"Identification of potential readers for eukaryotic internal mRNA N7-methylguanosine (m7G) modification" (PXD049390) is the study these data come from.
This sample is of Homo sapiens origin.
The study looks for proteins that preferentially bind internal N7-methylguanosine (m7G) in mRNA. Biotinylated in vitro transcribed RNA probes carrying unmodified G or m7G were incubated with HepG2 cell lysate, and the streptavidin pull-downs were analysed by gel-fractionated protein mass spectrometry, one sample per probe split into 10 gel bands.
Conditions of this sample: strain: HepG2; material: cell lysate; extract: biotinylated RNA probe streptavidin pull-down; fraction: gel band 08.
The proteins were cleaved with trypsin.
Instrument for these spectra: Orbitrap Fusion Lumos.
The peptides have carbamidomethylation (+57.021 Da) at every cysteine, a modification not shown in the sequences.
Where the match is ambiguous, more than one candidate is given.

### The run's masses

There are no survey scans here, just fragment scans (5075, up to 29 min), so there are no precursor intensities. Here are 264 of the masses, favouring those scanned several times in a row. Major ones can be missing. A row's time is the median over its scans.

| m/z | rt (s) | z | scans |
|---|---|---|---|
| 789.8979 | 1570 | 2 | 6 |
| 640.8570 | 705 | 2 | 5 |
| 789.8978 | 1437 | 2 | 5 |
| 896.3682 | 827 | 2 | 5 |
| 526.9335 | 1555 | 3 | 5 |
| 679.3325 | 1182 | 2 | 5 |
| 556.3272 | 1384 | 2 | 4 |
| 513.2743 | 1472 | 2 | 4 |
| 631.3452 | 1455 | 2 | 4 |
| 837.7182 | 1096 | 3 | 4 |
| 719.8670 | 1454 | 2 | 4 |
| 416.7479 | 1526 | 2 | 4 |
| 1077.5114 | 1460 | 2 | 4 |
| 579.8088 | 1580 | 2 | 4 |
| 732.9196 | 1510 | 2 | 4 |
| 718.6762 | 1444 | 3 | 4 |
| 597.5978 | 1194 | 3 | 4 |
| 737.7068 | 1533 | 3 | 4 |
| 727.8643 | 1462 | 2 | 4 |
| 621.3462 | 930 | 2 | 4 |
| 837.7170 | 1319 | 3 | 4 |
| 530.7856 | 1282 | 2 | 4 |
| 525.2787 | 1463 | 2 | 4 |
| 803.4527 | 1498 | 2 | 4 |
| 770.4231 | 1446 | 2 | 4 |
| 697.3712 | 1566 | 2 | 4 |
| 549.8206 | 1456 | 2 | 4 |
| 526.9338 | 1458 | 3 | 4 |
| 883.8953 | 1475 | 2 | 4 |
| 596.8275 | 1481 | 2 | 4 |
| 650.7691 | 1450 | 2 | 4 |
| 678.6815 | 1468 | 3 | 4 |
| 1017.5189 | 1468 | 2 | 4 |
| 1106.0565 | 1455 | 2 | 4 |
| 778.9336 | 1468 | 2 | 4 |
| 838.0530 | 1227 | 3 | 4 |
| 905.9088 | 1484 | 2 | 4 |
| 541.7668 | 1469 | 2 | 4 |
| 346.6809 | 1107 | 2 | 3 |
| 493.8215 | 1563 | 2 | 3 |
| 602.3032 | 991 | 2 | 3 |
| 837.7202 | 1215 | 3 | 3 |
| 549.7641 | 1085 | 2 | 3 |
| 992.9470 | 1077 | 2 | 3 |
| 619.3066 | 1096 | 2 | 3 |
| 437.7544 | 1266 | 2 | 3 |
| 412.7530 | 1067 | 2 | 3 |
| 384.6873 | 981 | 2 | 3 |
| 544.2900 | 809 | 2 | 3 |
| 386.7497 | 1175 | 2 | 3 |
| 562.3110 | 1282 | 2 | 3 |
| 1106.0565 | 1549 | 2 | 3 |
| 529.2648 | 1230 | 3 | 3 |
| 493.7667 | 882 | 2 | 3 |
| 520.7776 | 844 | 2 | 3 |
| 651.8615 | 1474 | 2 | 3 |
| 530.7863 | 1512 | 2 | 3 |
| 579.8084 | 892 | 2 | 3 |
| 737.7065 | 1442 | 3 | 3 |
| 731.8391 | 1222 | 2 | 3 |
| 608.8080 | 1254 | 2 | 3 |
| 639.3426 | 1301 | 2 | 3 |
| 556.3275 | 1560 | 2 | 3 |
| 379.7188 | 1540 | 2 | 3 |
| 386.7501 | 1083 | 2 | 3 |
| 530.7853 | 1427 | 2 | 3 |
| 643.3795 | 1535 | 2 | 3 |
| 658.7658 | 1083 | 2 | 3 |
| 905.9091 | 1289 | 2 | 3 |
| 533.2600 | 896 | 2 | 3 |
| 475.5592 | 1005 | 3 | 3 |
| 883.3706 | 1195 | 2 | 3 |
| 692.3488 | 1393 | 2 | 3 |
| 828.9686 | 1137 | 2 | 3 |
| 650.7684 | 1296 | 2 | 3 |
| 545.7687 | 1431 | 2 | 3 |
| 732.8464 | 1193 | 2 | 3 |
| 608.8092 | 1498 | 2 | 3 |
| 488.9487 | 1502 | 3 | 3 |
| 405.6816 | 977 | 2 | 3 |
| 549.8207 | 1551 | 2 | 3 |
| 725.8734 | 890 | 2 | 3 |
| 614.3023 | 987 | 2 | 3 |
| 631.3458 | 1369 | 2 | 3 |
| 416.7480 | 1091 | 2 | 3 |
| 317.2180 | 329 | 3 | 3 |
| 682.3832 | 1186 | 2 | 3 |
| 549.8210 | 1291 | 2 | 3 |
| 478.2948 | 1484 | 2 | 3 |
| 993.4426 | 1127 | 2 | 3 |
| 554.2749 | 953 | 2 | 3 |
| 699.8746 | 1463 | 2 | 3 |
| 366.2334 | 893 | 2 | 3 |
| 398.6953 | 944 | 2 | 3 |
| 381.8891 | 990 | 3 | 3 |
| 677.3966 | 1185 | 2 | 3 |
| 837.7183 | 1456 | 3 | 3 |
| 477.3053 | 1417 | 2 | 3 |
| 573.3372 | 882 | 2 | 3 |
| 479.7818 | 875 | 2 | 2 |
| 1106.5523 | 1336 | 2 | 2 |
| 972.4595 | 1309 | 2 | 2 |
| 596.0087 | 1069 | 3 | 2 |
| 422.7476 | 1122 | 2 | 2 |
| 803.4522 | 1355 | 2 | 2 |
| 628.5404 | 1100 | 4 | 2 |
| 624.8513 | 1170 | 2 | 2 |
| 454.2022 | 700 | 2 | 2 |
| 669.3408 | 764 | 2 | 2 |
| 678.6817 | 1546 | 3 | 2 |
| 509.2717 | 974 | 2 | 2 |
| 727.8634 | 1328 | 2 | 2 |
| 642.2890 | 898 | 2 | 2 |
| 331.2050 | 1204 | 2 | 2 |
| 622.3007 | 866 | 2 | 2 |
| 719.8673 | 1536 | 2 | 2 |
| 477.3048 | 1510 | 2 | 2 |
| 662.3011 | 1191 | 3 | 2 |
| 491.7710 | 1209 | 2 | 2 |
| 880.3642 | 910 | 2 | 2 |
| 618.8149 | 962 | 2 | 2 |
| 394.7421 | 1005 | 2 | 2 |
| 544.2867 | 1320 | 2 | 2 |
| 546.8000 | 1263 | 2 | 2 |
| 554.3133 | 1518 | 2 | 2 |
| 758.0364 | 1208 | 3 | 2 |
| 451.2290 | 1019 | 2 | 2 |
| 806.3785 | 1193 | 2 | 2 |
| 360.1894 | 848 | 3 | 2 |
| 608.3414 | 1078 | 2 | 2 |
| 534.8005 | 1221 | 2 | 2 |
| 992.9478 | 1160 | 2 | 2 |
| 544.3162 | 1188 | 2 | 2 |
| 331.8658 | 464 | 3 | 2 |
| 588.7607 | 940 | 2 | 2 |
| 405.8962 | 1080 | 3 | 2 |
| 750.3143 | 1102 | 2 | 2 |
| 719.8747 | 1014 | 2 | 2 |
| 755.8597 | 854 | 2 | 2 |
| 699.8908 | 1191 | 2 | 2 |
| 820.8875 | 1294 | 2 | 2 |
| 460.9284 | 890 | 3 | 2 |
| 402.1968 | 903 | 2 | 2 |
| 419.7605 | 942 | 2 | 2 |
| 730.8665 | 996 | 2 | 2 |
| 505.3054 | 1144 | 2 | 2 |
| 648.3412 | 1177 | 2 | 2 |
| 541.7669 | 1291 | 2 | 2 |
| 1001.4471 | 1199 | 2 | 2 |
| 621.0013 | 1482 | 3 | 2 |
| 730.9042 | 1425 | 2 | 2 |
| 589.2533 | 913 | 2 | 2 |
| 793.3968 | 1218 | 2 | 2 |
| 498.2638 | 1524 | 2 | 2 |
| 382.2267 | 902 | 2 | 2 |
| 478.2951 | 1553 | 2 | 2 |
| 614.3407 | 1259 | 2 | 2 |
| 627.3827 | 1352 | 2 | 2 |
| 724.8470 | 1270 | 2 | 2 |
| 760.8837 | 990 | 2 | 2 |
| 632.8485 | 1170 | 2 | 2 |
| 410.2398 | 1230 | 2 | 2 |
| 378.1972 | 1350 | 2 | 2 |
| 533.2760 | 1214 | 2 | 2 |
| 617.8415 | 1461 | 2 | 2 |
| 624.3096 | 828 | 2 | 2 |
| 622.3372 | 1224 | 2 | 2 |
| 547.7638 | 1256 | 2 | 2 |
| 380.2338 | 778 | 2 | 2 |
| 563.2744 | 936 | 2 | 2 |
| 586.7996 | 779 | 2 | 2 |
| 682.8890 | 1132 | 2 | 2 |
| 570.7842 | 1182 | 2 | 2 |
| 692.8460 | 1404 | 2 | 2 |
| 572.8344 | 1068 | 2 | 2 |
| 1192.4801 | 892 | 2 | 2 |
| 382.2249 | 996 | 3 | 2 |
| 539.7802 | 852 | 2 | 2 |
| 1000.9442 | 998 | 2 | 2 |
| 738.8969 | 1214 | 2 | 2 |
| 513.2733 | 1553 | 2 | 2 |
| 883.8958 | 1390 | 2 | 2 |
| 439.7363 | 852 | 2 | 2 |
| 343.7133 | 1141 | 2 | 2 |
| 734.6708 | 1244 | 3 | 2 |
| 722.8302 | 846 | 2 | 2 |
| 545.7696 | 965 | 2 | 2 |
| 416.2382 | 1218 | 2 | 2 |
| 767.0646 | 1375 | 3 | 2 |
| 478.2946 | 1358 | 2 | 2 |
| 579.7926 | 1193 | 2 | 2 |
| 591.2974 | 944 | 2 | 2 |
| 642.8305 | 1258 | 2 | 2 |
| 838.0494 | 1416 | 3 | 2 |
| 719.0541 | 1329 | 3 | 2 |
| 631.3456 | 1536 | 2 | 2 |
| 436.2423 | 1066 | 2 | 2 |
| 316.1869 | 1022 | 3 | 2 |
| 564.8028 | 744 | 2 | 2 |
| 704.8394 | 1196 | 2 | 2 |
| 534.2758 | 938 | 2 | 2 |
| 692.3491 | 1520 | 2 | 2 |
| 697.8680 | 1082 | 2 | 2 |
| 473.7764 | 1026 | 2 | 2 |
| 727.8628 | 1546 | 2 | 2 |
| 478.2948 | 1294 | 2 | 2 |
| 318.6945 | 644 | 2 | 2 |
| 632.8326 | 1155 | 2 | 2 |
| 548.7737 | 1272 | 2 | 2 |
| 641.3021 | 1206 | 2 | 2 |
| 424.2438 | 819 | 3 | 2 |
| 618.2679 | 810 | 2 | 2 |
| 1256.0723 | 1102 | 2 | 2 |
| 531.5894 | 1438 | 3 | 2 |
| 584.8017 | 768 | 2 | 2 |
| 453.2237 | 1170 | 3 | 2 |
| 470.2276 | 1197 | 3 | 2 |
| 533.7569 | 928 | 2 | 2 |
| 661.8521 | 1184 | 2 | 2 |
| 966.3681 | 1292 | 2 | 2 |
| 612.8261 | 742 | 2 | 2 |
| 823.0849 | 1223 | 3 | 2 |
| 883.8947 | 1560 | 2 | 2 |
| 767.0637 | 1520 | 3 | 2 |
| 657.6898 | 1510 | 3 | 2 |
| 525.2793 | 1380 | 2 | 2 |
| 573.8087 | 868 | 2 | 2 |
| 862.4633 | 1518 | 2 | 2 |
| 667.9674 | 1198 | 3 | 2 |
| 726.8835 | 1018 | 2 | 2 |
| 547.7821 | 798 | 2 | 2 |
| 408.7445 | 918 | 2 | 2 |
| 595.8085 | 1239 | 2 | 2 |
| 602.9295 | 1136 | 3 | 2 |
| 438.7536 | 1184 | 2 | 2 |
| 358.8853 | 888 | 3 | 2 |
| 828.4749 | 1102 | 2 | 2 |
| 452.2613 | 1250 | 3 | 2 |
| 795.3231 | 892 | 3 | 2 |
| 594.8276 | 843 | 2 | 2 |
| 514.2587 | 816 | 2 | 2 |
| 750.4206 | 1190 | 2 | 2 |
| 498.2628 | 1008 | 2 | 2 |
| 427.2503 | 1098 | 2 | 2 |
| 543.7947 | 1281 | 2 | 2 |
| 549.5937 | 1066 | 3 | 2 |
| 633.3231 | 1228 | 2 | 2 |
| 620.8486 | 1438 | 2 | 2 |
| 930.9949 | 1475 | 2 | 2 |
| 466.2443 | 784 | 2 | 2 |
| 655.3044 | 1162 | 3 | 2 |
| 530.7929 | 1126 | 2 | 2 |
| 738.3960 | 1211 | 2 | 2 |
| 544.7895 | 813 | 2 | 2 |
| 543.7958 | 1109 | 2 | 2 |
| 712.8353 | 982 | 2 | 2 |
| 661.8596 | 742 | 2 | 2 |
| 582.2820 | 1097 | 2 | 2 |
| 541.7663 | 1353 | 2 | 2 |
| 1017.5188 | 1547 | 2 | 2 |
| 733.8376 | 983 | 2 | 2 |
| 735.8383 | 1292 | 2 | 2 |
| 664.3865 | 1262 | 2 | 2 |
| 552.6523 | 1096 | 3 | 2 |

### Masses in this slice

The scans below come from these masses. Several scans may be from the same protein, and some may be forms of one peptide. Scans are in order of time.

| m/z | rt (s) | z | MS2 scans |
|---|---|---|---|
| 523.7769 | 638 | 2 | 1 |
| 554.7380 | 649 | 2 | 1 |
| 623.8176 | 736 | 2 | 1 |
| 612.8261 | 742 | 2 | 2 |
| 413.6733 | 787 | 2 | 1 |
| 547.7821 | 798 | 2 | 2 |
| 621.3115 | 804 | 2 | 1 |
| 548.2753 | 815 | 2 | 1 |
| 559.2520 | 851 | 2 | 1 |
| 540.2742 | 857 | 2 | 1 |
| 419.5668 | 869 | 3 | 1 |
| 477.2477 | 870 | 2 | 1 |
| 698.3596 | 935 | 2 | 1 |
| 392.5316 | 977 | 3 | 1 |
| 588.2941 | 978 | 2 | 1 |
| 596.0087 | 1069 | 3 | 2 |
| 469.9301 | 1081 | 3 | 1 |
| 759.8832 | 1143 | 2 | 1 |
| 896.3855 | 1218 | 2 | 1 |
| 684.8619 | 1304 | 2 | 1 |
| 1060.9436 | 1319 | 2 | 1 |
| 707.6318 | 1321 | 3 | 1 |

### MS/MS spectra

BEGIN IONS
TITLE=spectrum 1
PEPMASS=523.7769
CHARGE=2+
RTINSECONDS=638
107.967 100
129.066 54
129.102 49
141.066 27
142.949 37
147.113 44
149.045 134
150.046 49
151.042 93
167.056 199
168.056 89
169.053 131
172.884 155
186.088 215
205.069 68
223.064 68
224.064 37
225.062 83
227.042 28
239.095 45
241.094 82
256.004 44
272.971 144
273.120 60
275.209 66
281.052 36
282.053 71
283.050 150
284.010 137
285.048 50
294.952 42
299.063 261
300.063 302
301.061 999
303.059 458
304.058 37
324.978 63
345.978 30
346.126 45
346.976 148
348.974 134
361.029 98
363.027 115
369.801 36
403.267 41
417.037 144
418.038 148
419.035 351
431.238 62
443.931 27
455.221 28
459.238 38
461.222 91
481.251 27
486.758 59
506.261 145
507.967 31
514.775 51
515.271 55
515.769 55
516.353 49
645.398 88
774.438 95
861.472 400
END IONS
Possible sequences:
* GQSEEIQKK [99%]
Protein: Large ribosomal subunit protein eL24 (RPL24, P83731)
Fragment assignments:
129.102  y(1)-H2O
147.113  y(1)
186.088  b(2)
273.120  b(3)
275.209  y(2)
403.267  y(3)
431.238  y(7) 2+
486.758  y(8)-NH3 2+
514.775  prec-H2O 2+
515.271  prec-NH3 2+
515.769  prec-NH3 2+ iso1
516.353  y(4)
645.398  y(5)
774.438  y(6)
861.472  y(7)

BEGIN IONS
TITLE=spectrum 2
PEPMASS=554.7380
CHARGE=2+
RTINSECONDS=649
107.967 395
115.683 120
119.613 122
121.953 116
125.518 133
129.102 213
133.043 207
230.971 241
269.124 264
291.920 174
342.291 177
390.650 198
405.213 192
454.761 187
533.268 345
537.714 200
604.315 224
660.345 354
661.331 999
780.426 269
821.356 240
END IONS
Possible sequences:
* EGTCGAQTQ[+0.9840]R [85%]
* EGTCGAQ[+0.9840]TQR [10%]
The doubt is over which residue is modified.
Protein: Midkine (MDK, P21741)
Fragment assignments under the best match:
133.043  C(cam) immonium
405.213  y(3)
533.268  y(4)
604.315  y(5)
661.331  y(6)
821.356  y(7)

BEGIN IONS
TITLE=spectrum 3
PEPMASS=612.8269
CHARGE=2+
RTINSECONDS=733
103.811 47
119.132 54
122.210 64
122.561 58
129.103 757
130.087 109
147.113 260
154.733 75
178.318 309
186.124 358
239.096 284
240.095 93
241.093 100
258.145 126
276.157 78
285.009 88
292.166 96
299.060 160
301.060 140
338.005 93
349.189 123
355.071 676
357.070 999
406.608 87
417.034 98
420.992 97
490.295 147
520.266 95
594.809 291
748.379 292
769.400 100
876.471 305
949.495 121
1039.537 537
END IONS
Possible sequences:
* GKYKEETIEK [99%]
Protein: Large ribosomal subunit protein uL24 (RPL26, P61254)
Fragment assignments:
129.103  y(1)-H2O
130.087  y(1)-NH3
147.113  y(1)
186.124  b(2)
258.145  y(2)-H2O
276.157  y(2)
349.189  b(3)
520.266  y(8) 2+
748.379  y(6)
876.471  y(7)
949.495  b(8)
1039.537  y(8)

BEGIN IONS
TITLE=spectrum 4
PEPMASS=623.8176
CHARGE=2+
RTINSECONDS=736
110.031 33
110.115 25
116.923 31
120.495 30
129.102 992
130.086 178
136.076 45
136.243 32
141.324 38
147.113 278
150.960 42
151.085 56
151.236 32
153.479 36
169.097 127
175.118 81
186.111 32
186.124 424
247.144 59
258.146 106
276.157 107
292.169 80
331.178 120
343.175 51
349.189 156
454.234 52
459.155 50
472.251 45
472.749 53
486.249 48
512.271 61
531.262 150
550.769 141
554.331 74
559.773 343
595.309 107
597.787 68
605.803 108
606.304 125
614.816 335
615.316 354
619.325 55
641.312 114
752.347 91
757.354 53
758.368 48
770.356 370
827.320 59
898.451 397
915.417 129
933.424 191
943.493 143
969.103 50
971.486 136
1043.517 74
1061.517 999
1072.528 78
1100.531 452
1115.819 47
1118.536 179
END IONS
Relative to scan 3, this peptide measures about 21.98 Da heavier. Recurring here: scan 3's b(2), b(3), y(1) and y(2). Moved by the same mass, divided by the ion's charge: scan 3's b(8) to 971.486, y(6) to 770.356, y(7) to 898.451, y(8) to 1061.517, y(8) 2+ to 531.262.
Possible sequences:
* GKYKEETIEK + a sodium ion in place of a proton (+21.982 Da) (site open) [90%]
Protein: Large ribosomal subunit protein uL24 (RPL26, P61254)
Fragment assignments:
129.102  y(1)-H2O
130.086  y(1)-NH3
136.076  Y immonium
147.113  y(1)
169.097  b(2)-NH3
186.124  b(2)
258.146  y(2)-H2O
276.157  y(2)
292.169  internal-KY
331.178  b(3)-H2O
349.189  b(3)
486.249  b(8) 2+
531.262  y(8) 2+
550.769  b(9) 2+
595.309  y(9) 2+
614.816  prec-H2O 2+
615.316  prec-H2O 2+ iso1
641.312  y(5)
752.347  y(6)-H2O
757.354  b(6)
770.356  y(6)
898.451  y(7)
943.493  a(8)
971.486  b(8)
1043.517  y(8)-H2O
1061.517  y(8)
1072.528  a(9)
1100.531  b(9)

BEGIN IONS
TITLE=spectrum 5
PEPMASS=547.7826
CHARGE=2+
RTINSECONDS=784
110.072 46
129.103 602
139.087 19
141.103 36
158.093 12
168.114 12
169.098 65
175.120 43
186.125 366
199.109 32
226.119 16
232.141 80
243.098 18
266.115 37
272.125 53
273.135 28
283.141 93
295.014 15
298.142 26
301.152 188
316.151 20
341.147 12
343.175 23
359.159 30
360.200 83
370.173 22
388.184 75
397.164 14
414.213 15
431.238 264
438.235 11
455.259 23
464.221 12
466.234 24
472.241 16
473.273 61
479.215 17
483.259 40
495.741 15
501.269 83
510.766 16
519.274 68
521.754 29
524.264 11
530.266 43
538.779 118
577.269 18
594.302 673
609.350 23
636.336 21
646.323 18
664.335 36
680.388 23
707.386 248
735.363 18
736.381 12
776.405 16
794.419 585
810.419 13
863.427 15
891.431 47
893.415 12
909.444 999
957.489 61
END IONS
Possible sequences:
* GKDSLYAQGR [99%]
Protein: Ribosomal protein eL42-like (RPL36AL, Q969Q0)
Fragment assignments:
158.093  y(1)-NH3
168.114  b(2)-H2O
169.098  b(2)-NH3
175.120  y(1)
186.125  b(2)
232.141  y(2)
283.141  b(3)-H2O
298.142  internal-DSL-H2O
301.152  b(3)
316.151  internal-DSL
343.175  y(3)-NH3
360.200  y(3)
370.173  b(4)-H2O
388.184  b(4)
414.213  y(4)-NH3
431.238  y(4)
473.273  a(5)
479.215  internal-DSLY
483.259  b(5)-H2O
501.269  b(5)
510.766  y(9)-NH3 2+
519.274  y(9) 2+
538.779  prec-H2O 2+
577.269  y(5)-NH3
594.302  y(5)
636.336  a(6)
646.323  b(6)-H2O
664.335  b(6)
707.386  y(6)
735.363  b(7)
776.405  y(7)-H2O
794.419  y(7)
863.427  b(8)
891.431  y(8)-H2O
909.444  y(8)

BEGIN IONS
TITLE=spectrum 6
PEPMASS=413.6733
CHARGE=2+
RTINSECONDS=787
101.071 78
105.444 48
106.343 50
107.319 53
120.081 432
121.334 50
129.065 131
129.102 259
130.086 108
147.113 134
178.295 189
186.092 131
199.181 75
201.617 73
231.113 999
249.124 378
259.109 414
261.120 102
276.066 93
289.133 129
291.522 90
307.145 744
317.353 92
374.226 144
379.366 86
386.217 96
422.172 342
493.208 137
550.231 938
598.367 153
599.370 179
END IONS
Possible sequences:
* EFGADCK [99%]
Protein: Midkine (MDK, P21741)
Fragment assignments:
101.071  internal-GA-CO
120.081  F immonium
129.065  internal-GA
129.102  y(1)-H2O
130.086  y(1)-NH3
147.113  y(1)
249.124  a(2)
259.109  b(2)-H2O
276.066  internal-DC
289.133  y(2)-H2O
307.145  y(2)
422.172  y(3)
493.208  y(4)
550.231  y(5)

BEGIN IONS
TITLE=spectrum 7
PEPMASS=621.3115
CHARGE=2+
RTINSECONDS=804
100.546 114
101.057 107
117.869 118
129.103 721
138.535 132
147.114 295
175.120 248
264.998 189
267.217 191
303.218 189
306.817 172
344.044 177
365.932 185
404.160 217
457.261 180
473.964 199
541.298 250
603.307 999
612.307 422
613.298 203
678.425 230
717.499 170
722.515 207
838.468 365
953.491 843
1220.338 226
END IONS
Possible sequences:
* CKDCYLVKR [99%]
Protein: Large ribosomal subunit protein bL36m (MRPL36, Q9P0J6)
Fragment assignments:
175.120  y(1)
303.218  y(2)
404.160  b(3)
541.298  y(8) 2+
612.307  prec-H2O 2+
678.425  y(5)
838.468  y(6)
953.491  y(7)

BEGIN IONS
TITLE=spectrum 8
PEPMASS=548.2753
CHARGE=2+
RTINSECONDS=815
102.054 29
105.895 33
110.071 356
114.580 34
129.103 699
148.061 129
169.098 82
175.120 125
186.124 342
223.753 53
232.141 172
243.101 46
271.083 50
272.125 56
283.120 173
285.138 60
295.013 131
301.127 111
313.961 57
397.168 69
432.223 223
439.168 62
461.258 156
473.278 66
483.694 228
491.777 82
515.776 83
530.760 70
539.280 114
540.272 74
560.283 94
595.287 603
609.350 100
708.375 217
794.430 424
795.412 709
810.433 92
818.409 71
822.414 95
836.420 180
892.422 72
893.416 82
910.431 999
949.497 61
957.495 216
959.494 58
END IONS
Against scan 5, the neutral mass is about 0.99 Da heavier. The peaks in common include that scan's b(2), y(1) and y(2). Shifted by that mass: scan 5's y(4) to 432.223, y(5) to 595.287, y(6) to 708.375, y(7) to 795.412, y(8) to 910.431.
Possible sequences:
* GKDSLYAQ[+0.9840]GR [98%]
Protein: Ribosomal protein eL42-like (RPL36AL, Q969Q0)
Fragment assignments:
169.098  b(2)-NH3
175.120  y(1)
186.124  b(2)
232.141  y(2)
432.223  y(4)
539.280  prec-H2O 2+
595.287  y(5)
708.375  y(6)
795.412  y(7)
892.422  y(8)-H2O
893.416  y(8)-NH3
910.431  y(8)

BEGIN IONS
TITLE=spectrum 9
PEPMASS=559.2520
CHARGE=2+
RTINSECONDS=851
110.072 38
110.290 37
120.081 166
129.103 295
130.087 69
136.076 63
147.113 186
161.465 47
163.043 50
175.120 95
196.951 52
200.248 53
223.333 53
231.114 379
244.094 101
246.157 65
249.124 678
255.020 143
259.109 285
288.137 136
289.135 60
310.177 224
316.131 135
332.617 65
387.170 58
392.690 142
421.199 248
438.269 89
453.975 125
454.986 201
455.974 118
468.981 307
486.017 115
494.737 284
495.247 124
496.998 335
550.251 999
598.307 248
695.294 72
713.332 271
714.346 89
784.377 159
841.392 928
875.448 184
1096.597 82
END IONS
Against scan 6, this peptide measures about 291.16 Da heavier. Shared peaks include that scan's y(1). Moved by the same mass: scan 6's y(2) to 598.307 (y(4) here), y(3) to 713.332 (y(5) here), y(4) to 784.377 (y(6) here), y(5) to 841.392 (y(7) here).
Possible sequences:
* EFGADCKYK [99%]
Protein: Midkine (MDK, P21741)
Fragment assignments:
120.081  F immonium
129.103  y(1)-H2O
130.087  y(1)-NH3
136.076  Y immonium
147.113  y(1)
244.094  internal-GAD
249.124  a(2)
259.109  b(2)-H2O
289.135  internal-CK
310.177  y(2)
316.131  b(3)-H2O
387.170  b(4)-H2O
392.690  y(6) 2+
421.199  y(7) 2+
438.269  y(3)
494.737  y(8) 2+
550.251  prec-H2O 2+
598.307  y(4)
713.332  y(5)
784.377  y(6)
841.392  y(7)

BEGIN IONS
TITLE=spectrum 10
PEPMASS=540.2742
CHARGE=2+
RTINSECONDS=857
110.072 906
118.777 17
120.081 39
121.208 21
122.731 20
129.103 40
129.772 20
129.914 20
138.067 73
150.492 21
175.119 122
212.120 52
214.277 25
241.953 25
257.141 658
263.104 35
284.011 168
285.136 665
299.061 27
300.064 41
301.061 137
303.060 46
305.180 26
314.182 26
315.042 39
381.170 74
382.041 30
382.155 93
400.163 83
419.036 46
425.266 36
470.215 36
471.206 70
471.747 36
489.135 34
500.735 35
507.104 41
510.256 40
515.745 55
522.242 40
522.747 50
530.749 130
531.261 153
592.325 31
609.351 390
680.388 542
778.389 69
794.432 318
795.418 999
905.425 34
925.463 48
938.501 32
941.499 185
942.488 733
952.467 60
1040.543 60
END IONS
Possible sequences:
* HFN[+0.9840]APSHIR [99%]
Protein: Large ribosomal subunit protein uL24 (RPL26, P61254)
Fragment assignments:
110.072  H immonium
120.081  F immonium
175.119  y(1)
257.141  a(2)
263.104  internal-FN[+0.9840]
285.136  b(2)
305.180  y(5) 2+
382.155  b(3)-H2O
400.163  b(3)
425.266  y(3)
471.206  b(4)
471.747  y(8) 2+
592.325  y(5)-NH3
609.351  y(5)
680.388  y(6)
778.389  y(7)-NH3
795.418  y(7)
905.425  b(8)
925.463  y(8)-NH3
942.488  y(8)

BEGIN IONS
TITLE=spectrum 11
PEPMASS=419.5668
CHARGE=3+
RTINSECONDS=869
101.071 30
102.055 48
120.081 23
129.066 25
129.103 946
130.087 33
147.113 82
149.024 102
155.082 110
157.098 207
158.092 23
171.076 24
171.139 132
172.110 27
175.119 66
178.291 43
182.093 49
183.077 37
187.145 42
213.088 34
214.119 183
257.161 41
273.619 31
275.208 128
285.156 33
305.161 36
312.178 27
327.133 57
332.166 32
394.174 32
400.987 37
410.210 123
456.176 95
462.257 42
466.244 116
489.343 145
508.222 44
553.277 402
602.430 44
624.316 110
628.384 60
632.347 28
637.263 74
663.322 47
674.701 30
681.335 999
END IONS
Possible sequences: no confident match
Several fragments fit a peptide of similar m/z: GVGASGSFR, 2+, precursor 419.21. Ions: b(2) 157.098, y(1) 175.119, b(3) 214.119, b(4) 285.156, y(4) 466.244, y(5) 553.277, y(7) 681.335

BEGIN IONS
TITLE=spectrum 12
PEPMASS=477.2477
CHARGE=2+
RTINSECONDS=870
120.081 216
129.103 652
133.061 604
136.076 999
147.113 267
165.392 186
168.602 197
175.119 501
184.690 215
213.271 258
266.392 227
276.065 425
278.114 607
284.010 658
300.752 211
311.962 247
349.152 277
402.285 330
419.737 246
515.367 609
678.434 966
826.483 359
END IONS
Possible sequences:
* DCYLVKR [99%]
Protein: Large ribosomal subunit protein bL36m (MRPL36, Q9P0J6)
Fragment assignments:
136.076  Y immonium
175.119  y(1)
276.065  b(2)
402.285  y(3)
419.737  y(6) 2+
515.367  y(4)
678.434  y(5)

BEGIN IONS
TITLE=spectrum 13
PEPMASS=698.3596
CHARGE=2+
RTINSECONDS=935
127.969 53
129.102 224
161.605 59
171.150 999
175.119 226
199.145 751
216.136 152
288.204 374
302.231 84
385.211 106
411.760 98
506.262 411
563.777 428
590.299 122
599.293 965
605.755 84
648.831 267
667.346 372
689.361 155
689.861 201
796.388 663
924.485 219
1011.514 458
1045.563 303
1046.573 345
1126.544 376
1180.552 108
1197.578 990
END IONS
Possible sequences:
* VVAN[+0.9840]SKESYELR [99%]
Protein: Large ribosomal subunit protein eL22 (RPL22, P35268)
Fragment assignments:
171.150  a(2)
175.119  y(1)
199.145  b(2)
216.136  internal-SK
288.204  y(2)
385.211  b(4)
506.262  y(8) 2+
563.777  y(9) 2+
599.293  y(10) 2+
648.831  y(11) 2+
667.346  y(5)
689.361  prec-H2O 2+
689.861  prec-H2O 2+ iso1
796.388  y(6)
924.485  y(7)
1011.514  y(8)
1126.544  y(9)
1180.552  y(10)-NH3
1197.578  y(10)

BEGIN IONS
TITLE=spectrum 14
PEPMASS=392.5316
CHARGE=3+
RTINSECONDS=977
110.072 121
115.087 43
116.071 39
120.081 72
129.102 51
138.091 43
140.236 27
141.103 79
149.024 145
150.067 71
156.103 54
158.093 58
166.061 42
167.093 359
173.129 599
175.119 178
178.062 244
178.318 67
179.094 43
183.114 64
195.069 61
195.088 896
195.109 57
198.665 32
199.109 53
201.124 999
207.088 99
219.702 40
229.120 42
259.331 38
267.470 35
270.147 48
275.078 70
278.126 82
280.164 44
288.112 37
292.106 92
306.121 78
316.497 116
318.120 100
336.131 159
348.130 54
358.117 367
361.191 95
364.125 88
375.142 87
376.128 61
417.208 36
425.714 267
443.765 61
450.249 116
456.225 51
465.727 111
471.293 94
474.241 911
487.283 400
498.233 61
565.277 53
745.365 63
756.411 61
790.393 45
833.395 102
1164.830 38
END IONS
Possible sequences:
* DLPERDQFR [99%]
Protein: U3 small nucleolar ribonucleoprotein protein IMP3 (IMP3, Q9NV31)
Fragment assignments:
120.081  F immonium
158.093  y(1)-NH3
175.119  y(1)
201.124  a(2)
229.120  b(2)
316.497  y(7) 3+
361.191  y(5) 2+
425.714  y(6) 2+
450.249  y(3)
465.727  y(7)-NH3 2+
474.241  y(7) 2+
498.233  internal-PERD
565.277  y(4)
833.395  y(6)-NH3

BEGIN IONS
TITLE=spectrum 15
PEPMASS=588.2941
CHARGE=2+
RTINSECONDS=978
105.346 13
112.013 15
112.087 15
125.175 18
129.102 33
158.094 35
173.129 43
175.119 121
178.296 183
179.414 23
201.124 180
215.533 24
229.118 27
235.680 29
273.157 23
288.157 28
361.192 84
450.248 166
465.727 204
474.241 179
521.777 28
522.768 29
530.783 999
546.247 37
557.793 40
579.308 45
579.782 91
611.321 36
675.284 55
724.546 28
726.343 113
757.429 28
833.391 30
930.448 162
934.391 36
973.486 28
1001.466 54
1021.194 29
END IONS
Same neutral mass as scan 14, at another charge and at about the same time. Shared peaks include scan 14's b(2), y(1), y(3), y(5) 2+ and y(7) 2+.
Possible sequences:
* DLPERDQFR [99%]
Protein: U3 small nucleolar ribonucleoprotein protein IMP3 (IMP3, Q9NV31)
Fragment assignments:
112.087  R-NH3 immonium
158.094  y(1)-NH3
175.119  y(1)
201.124  a(2)
229.118  b(2)
361.192  y(5) 2+
450.248  y(3)
465.727  y(7)-NH3 2+
474.241  y(7) 2+
521.777  y(8)-H2O 2+
530.783  y(8) 2+
579.782  prec-NH3 2+
611.321  b(5)
726.343  b(6)
833.391  y(6)-NH3
930.448  y(7)-NH3
1001.466  b(8)

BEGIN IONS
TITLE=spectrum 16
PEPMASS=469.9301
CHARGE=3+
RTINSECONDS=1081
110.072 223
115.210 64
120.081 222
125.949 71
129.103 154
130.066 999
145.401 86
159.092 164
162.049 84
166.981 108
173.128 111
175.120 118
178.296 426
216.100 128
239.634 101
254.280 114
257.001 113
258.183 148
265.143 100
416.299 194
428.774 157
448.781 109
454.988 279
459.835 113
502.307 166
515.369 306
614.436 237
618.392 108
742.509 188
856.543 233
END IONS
Possible sequences: unassigned

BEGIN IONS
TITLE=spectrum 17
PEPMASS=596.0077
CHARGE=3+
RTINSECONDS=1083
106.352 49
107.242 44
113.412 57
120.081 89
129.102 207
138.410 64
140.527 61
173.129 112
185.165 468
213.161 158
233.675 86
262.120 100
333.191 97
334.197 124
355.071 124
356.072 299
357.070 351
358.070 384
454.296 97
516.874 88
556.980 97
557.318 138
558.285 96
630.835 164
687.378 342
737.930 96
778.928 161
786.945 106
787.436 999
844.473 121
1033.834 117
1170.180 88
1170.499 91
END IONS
Possible sequences:
* M[+15.9949]AARLLGRLTPTNTVR [30%]
* something unlisted [70%]
Fragment assignments:
262.120  a(3)
687.378  y(6)

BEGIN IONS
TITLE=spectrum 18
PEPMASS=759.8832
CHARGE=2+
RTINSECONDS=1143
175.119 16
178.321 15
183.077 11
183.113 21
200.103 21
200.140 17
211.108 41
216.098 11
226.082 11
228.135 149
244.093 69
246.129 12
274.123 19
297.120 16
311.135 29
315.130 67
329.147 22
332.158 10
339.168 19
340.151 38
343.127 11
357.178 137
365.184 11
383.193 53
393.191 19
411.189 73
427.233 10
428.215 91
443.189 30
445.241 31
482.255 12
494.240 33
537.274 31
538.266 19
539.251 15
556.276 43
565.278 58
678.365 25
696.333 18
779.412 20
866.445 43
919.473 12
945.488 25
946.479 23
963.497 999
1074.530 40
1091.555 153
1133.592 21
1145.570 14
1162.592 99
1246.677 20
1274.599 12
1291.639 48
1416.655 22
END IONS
Possible sequences:
* LNEAQPSTIATSMR [99%]
Protein: Eukaryotic translation initiation factor 6 (EIF6, P56537)
Fragment assignments:
175.119  y(1)
200.103  internal-AQ
200.140  a(2)
211.108  b(2)-NH3
216.098  internal-NE-CO
226.082  internal-NE-H2O
228.135  b(2)
244.093  internal-NE
297.120  internal-NEA-H2O
311.135  internal-EAQ-H2O
315.130  internal-NEA
329.147  internal-EAQ
339.168  b(3)-H2O
340.151  b(3)-NH3
357.178  b(3)
393.191  y(3)
411.189  b(4)-NH3
428.215  b(4)
443.189  internal-NEAQ
482.255  y(9) 2+
494.240  y(4)
537.274  y(10)-H2O 2+
538.266  b(5)-H2O
539.251  b(5)-NH3
556.276  b(5)
565.278  y(5)
678.365  y(6)
779.412  y(7)
866.445  y(8)
945.488  y(9)-H2O
946.479  y(9)-NH3
963.497  y(9)
1074.530  y(10)-NH3
1091.555  y(10)
1145.570  y(11)-NH3
1162.592  y(11)
1274.599  y(12)-NH3
1291.639  y(12)

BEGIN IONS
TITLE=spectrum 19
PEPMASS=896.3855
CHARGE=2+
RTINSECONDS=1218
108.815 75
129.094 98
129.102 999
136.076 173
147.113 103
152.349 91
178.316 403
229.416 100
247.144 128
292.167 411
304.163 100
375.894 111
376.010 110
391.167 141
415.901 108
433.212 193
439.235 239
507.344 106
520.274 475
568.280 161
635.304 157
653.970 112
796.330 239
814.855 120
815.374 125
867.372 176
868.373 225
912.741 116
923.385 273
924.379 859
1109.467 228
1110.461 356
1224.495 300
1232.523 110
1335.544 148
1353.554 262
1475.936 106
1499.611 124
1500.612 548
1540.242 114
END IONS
Possible sequences:
* YKFEN[+0.9840]WGACDGGTGTK [90%]
Protein: Midkine (MDK, P21741)
Fragment assignments:
129.102  y(1)-H2O
136.076  Y immonium
147.113  y(1)
292.167  b(2)
439.235  b(3)
520.274  y(6)
568.280  b(4)
635.304  y(7)
814.855  y(15) 2+
923.385  y(10)
1109.467  y(11)
1224.495  y(12)
1335.544  y(13)-H2O
1353.554  y(13)
1500.612  y(14)

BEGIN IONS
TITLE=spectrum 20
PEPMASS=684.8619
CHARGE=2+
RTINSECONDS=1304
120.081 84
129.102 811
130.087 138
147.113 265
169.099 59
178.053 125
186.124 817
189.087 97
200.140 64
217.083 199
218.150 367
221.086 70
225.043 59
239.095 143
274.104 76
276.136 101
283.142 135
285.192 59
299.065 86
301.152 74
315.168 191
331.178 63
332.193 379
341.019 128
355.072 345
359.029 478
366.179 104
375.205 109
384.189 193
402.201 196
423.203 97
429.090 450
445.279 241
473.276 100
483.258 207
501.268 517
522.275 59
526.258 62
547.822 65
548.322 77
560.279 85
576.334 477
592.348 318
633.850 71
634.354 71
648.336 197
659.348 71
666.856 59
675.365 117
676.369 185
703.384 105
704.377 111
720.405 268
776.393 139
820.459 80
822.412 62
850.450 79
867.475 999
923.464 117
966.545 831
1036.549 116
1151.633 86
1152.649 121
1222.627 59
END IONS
Possible sequences:
* TDGKVFQFLNAK selected as M+1 [90%]
Protein: Large ribosomal subunit protein eL24 (RPL24, P83731)
Fragment assignments:
120.081  F immonium
129.102  y(1)-H2O
130.087  y(1)-NH3
147.113  y(1)
186.124  internal-GK
189.087  a(2)
200.140  y(2)-H2O
217.083  b(2)
218.150  y(2)
274.104  b(3)
276.136  internal-FQ
285.192  internal-GKV
301.152  internal-DGK
315.168  y(3)-NH3
332.193  y(3)
375.205  internal-VFQ
384.189  b(4)-H2O
402.201  b(4)
423.203  internal-FQF
445.279  y(4)
473.276  a(5)
483.258  b(5)-H2O
501.268  b(5)
522.275  internal-VFQF
547.822  y(9) 2+
548.322  y(9) 2+ iso1
576.334  y(10) 2+
592.348  y(5)
633.850  y(11) 2+
634.354  y(11) 2+ iso1
648.336  b(6)
675.365  prec-H2O 2+
703.384  y(6)-NH3
720.405  y(6)
776.393  b(7)
850.450  y(7)-NH3
867.475  y(7)
923.464  b(8)
966.545  y(8)
1036.549  b(9)

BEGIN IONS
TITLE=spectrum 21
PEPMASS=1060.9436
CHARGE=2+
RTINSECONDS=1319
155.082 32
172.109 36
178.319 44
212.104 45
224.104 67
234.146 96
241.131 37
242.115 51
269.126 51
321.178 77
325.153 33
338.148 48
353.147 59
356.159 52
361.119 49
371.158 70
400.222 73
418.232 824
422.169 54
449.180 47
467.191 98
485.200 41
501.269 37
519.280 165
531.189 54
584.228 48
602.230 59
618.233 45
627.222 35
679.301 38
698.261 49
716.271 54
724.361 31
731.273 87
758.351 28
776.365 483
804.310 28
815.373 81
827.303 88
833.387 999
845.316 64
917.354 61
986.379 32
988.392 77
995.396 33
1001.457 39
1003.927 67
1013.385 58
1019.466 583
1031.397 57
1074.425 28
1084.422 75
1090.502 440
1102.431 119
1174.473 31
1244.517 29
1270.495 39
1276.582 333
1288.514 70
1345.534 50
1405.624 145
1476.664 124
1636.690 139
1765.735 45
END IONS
Possible sequences:
* GGPGSECAEWAWGPCTPSSK [99%]
Protein: Midkine (MDK, P21741)
Fragment assignments:
155.082  internal-GP
212.104  b(3)
224.104  internal-PGS-H2O
234.146  y(2)
241.131  a(4)
242.115  internal-PGS
269.126  b(4)
321.178  y(3)
338.148  b(5)-H2O
356.159  b(5)
361.119  internal-ECA
371.158  internal-PGSE
400.222  y(4)-H2O
418.232  y(4)
467.191  b(6)-H2O
485.200  b(6)
501.269  y(5)-H2O
519.280  y(5)
531.189  internal-PGSEC
602.230  internal-PGSECA
627.222  b(7)-H2O
698.261  b(8)-H2O
716.271  b(8)
758.351  y(7)-H2O
776.365  y(7)
815.373  y(8)-H2O
827.303  b(9)-H2O
833.387  y(8)
845.316  b(9)
1001.457  y(9)-H2O
1003.927  y(18) 2+
1013.385  b(10)-H2O
1019.466  y(9)
1031.397  b(10)
1084.422  b(11)-H2O
1090.502  y(10)
1102.431  b(11)
1270.495  b(12)-H2O
1276.582  y(11)
1288.514  b(12)
1345.534  b(13)
1405.624  y(12)
1476.664  y(13)
1636.690  y(14)
1765.735  y(15)

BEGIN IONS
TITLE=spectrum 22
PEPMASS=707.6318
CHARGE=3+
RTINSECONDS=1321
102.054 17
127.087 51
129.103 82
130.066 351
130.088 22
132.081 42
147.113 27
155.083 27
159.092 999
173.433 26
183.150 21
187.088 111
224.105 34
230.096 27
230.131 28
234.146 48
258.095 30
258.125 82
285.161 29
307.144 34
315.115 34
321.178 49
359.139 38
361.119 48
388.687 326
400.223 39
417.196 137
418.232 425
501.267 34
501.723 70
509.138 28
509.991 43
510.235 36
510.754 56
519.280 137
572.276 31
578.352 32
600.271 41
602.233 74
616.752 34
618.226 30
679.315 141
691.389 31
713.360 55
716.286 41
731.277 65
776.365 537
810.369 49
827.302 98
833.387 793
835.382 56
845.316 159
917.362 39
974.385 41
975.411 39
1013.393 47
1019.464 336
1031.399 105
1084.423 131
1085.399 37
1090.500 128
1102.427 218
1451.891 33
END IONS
The same neutral mass as scan 21, in a different charge state and at about the same time. Recurring here: that scan's y(2), y(3), y(4), y(5), y(7), y(8), y(9) and y(10).
Possible sequences:
* GGPGSECAEWAWGPCTPSSK [99%]
Protein: Midkine (MDK, P21741)
Fragment assignments:
102.054  E immonium
127.087  internal-GP-CO
129.103  y(1)-H2O
130.088  y(1)-NH3
147.113  y(1)
155.083  internal-GP
159.092  W immonium
230.131  internal-WA-CO
234.146  y(2)
258.125  internal-WA
315.115  internal-GPC
321.178  y(3)
359.139  internal-PCT
361.119  internal-ECA
388.687  y(7) 2+
400.223  y(4)-H2O
417.196  y(8) 2+
418.232  y(4)
501.267  y(5)-H2O
501.723  y(9)-NH3 2+
510.235  y(9) 2+
519.280  y(5)
679.315  y(6)
776.365  y(7)
827.302  b(9)-H2O
833.387  y(8)
845.316  b(9)
1013.393  b(10)-H2O
1019.464  y(9)
1031.399  b(10)
1084.423  b(11)-H2O
1090.500  y(10)
1102.427  b(11)

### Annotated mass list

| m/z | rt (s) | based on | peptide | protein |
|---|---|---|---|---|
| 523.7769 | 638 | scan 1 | GQSEEIQKK | RPL24 |
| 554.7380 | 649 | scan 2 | EGTCGAQTQ[+0.9840]R (site uncertain) | MDK |
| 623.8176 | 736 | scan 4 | GKYKEETIEK and a sodium ion in place of a proton (+21.982 Da), position not fixed by the fragments | RPL26 |
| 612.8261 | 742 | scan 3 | GKYKEETIEK | RPL26 |
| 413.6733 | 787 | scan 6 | EFGADCK | MDK |
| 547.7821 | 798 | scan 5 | GKDSLYAQGR | RPL36AL |
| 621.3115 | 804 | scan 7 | CKDCYLVKR | MRPL36 |
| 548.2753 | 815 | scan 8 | GKDSLYAQ[+0.9840]GR | RPL36AL |
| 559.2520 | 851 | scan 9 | EFGADCKYK | MDK |
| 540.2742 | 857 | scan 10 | HFN[+0.9840]APSHIR | RPL26 |
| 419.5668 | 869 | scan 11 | not assigned | - |
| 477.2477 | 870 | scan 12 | DCYLVKR | MRPL36 |
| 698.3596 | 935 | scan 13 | VVAN[+0.9840]SKESYELR | RPL22 |
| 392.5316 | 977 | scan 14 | DLPERDQFR | IMP3 |
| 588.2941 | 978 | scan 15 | DLPERDQFR | IMP3 |
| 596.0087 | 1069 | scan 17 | M[+15.9949]AARLLGRLTPTNTVR (only a guess) | - |
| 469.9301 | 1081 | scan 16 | not assigned | - |
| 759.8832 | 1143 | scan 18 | LNEAQPSTIATSMR | EIF6 |
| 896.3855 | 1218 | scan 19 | YKFEN[+0.9840]WGACDGGTGTK | MDK |
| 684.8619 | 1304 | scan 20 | TDGKVFQFLNAK selected as M+1 | RPL24 |
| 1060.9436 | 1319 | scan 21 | GGPGSECAEWAWGPCTPSSK | MDK |
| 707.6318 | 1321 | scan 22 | GGPGSECAEWAWGPCTPSSK | MDK |

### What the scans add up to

- Scans 1 and 20: 2 peptides of Large ribosomal subunit protein eL24 (RPL24, P83731). These scans cover residues 24-35 and 62-70 of its 157 residues.
- Scans 2, 6, 9, 19, 21 and 22: 5 peptides of Midkine (MDK, P21741). These scans cover residues 31-50, 58-67 and 79-101 of its 143 residues.
- Scans 3, 4 and 10: 2 peptides of Large ribosomal subunit protein uL24 (RPL26, P61254). These scans cover residues 18-26 and 133-142 of its 145 residues.
- Scans 7 and 12: 2 peptides of Large ribosomal subunit protein bL36m (MRPL36, Q9P0J6). These scans cover residues 76-84 of its 103 residues.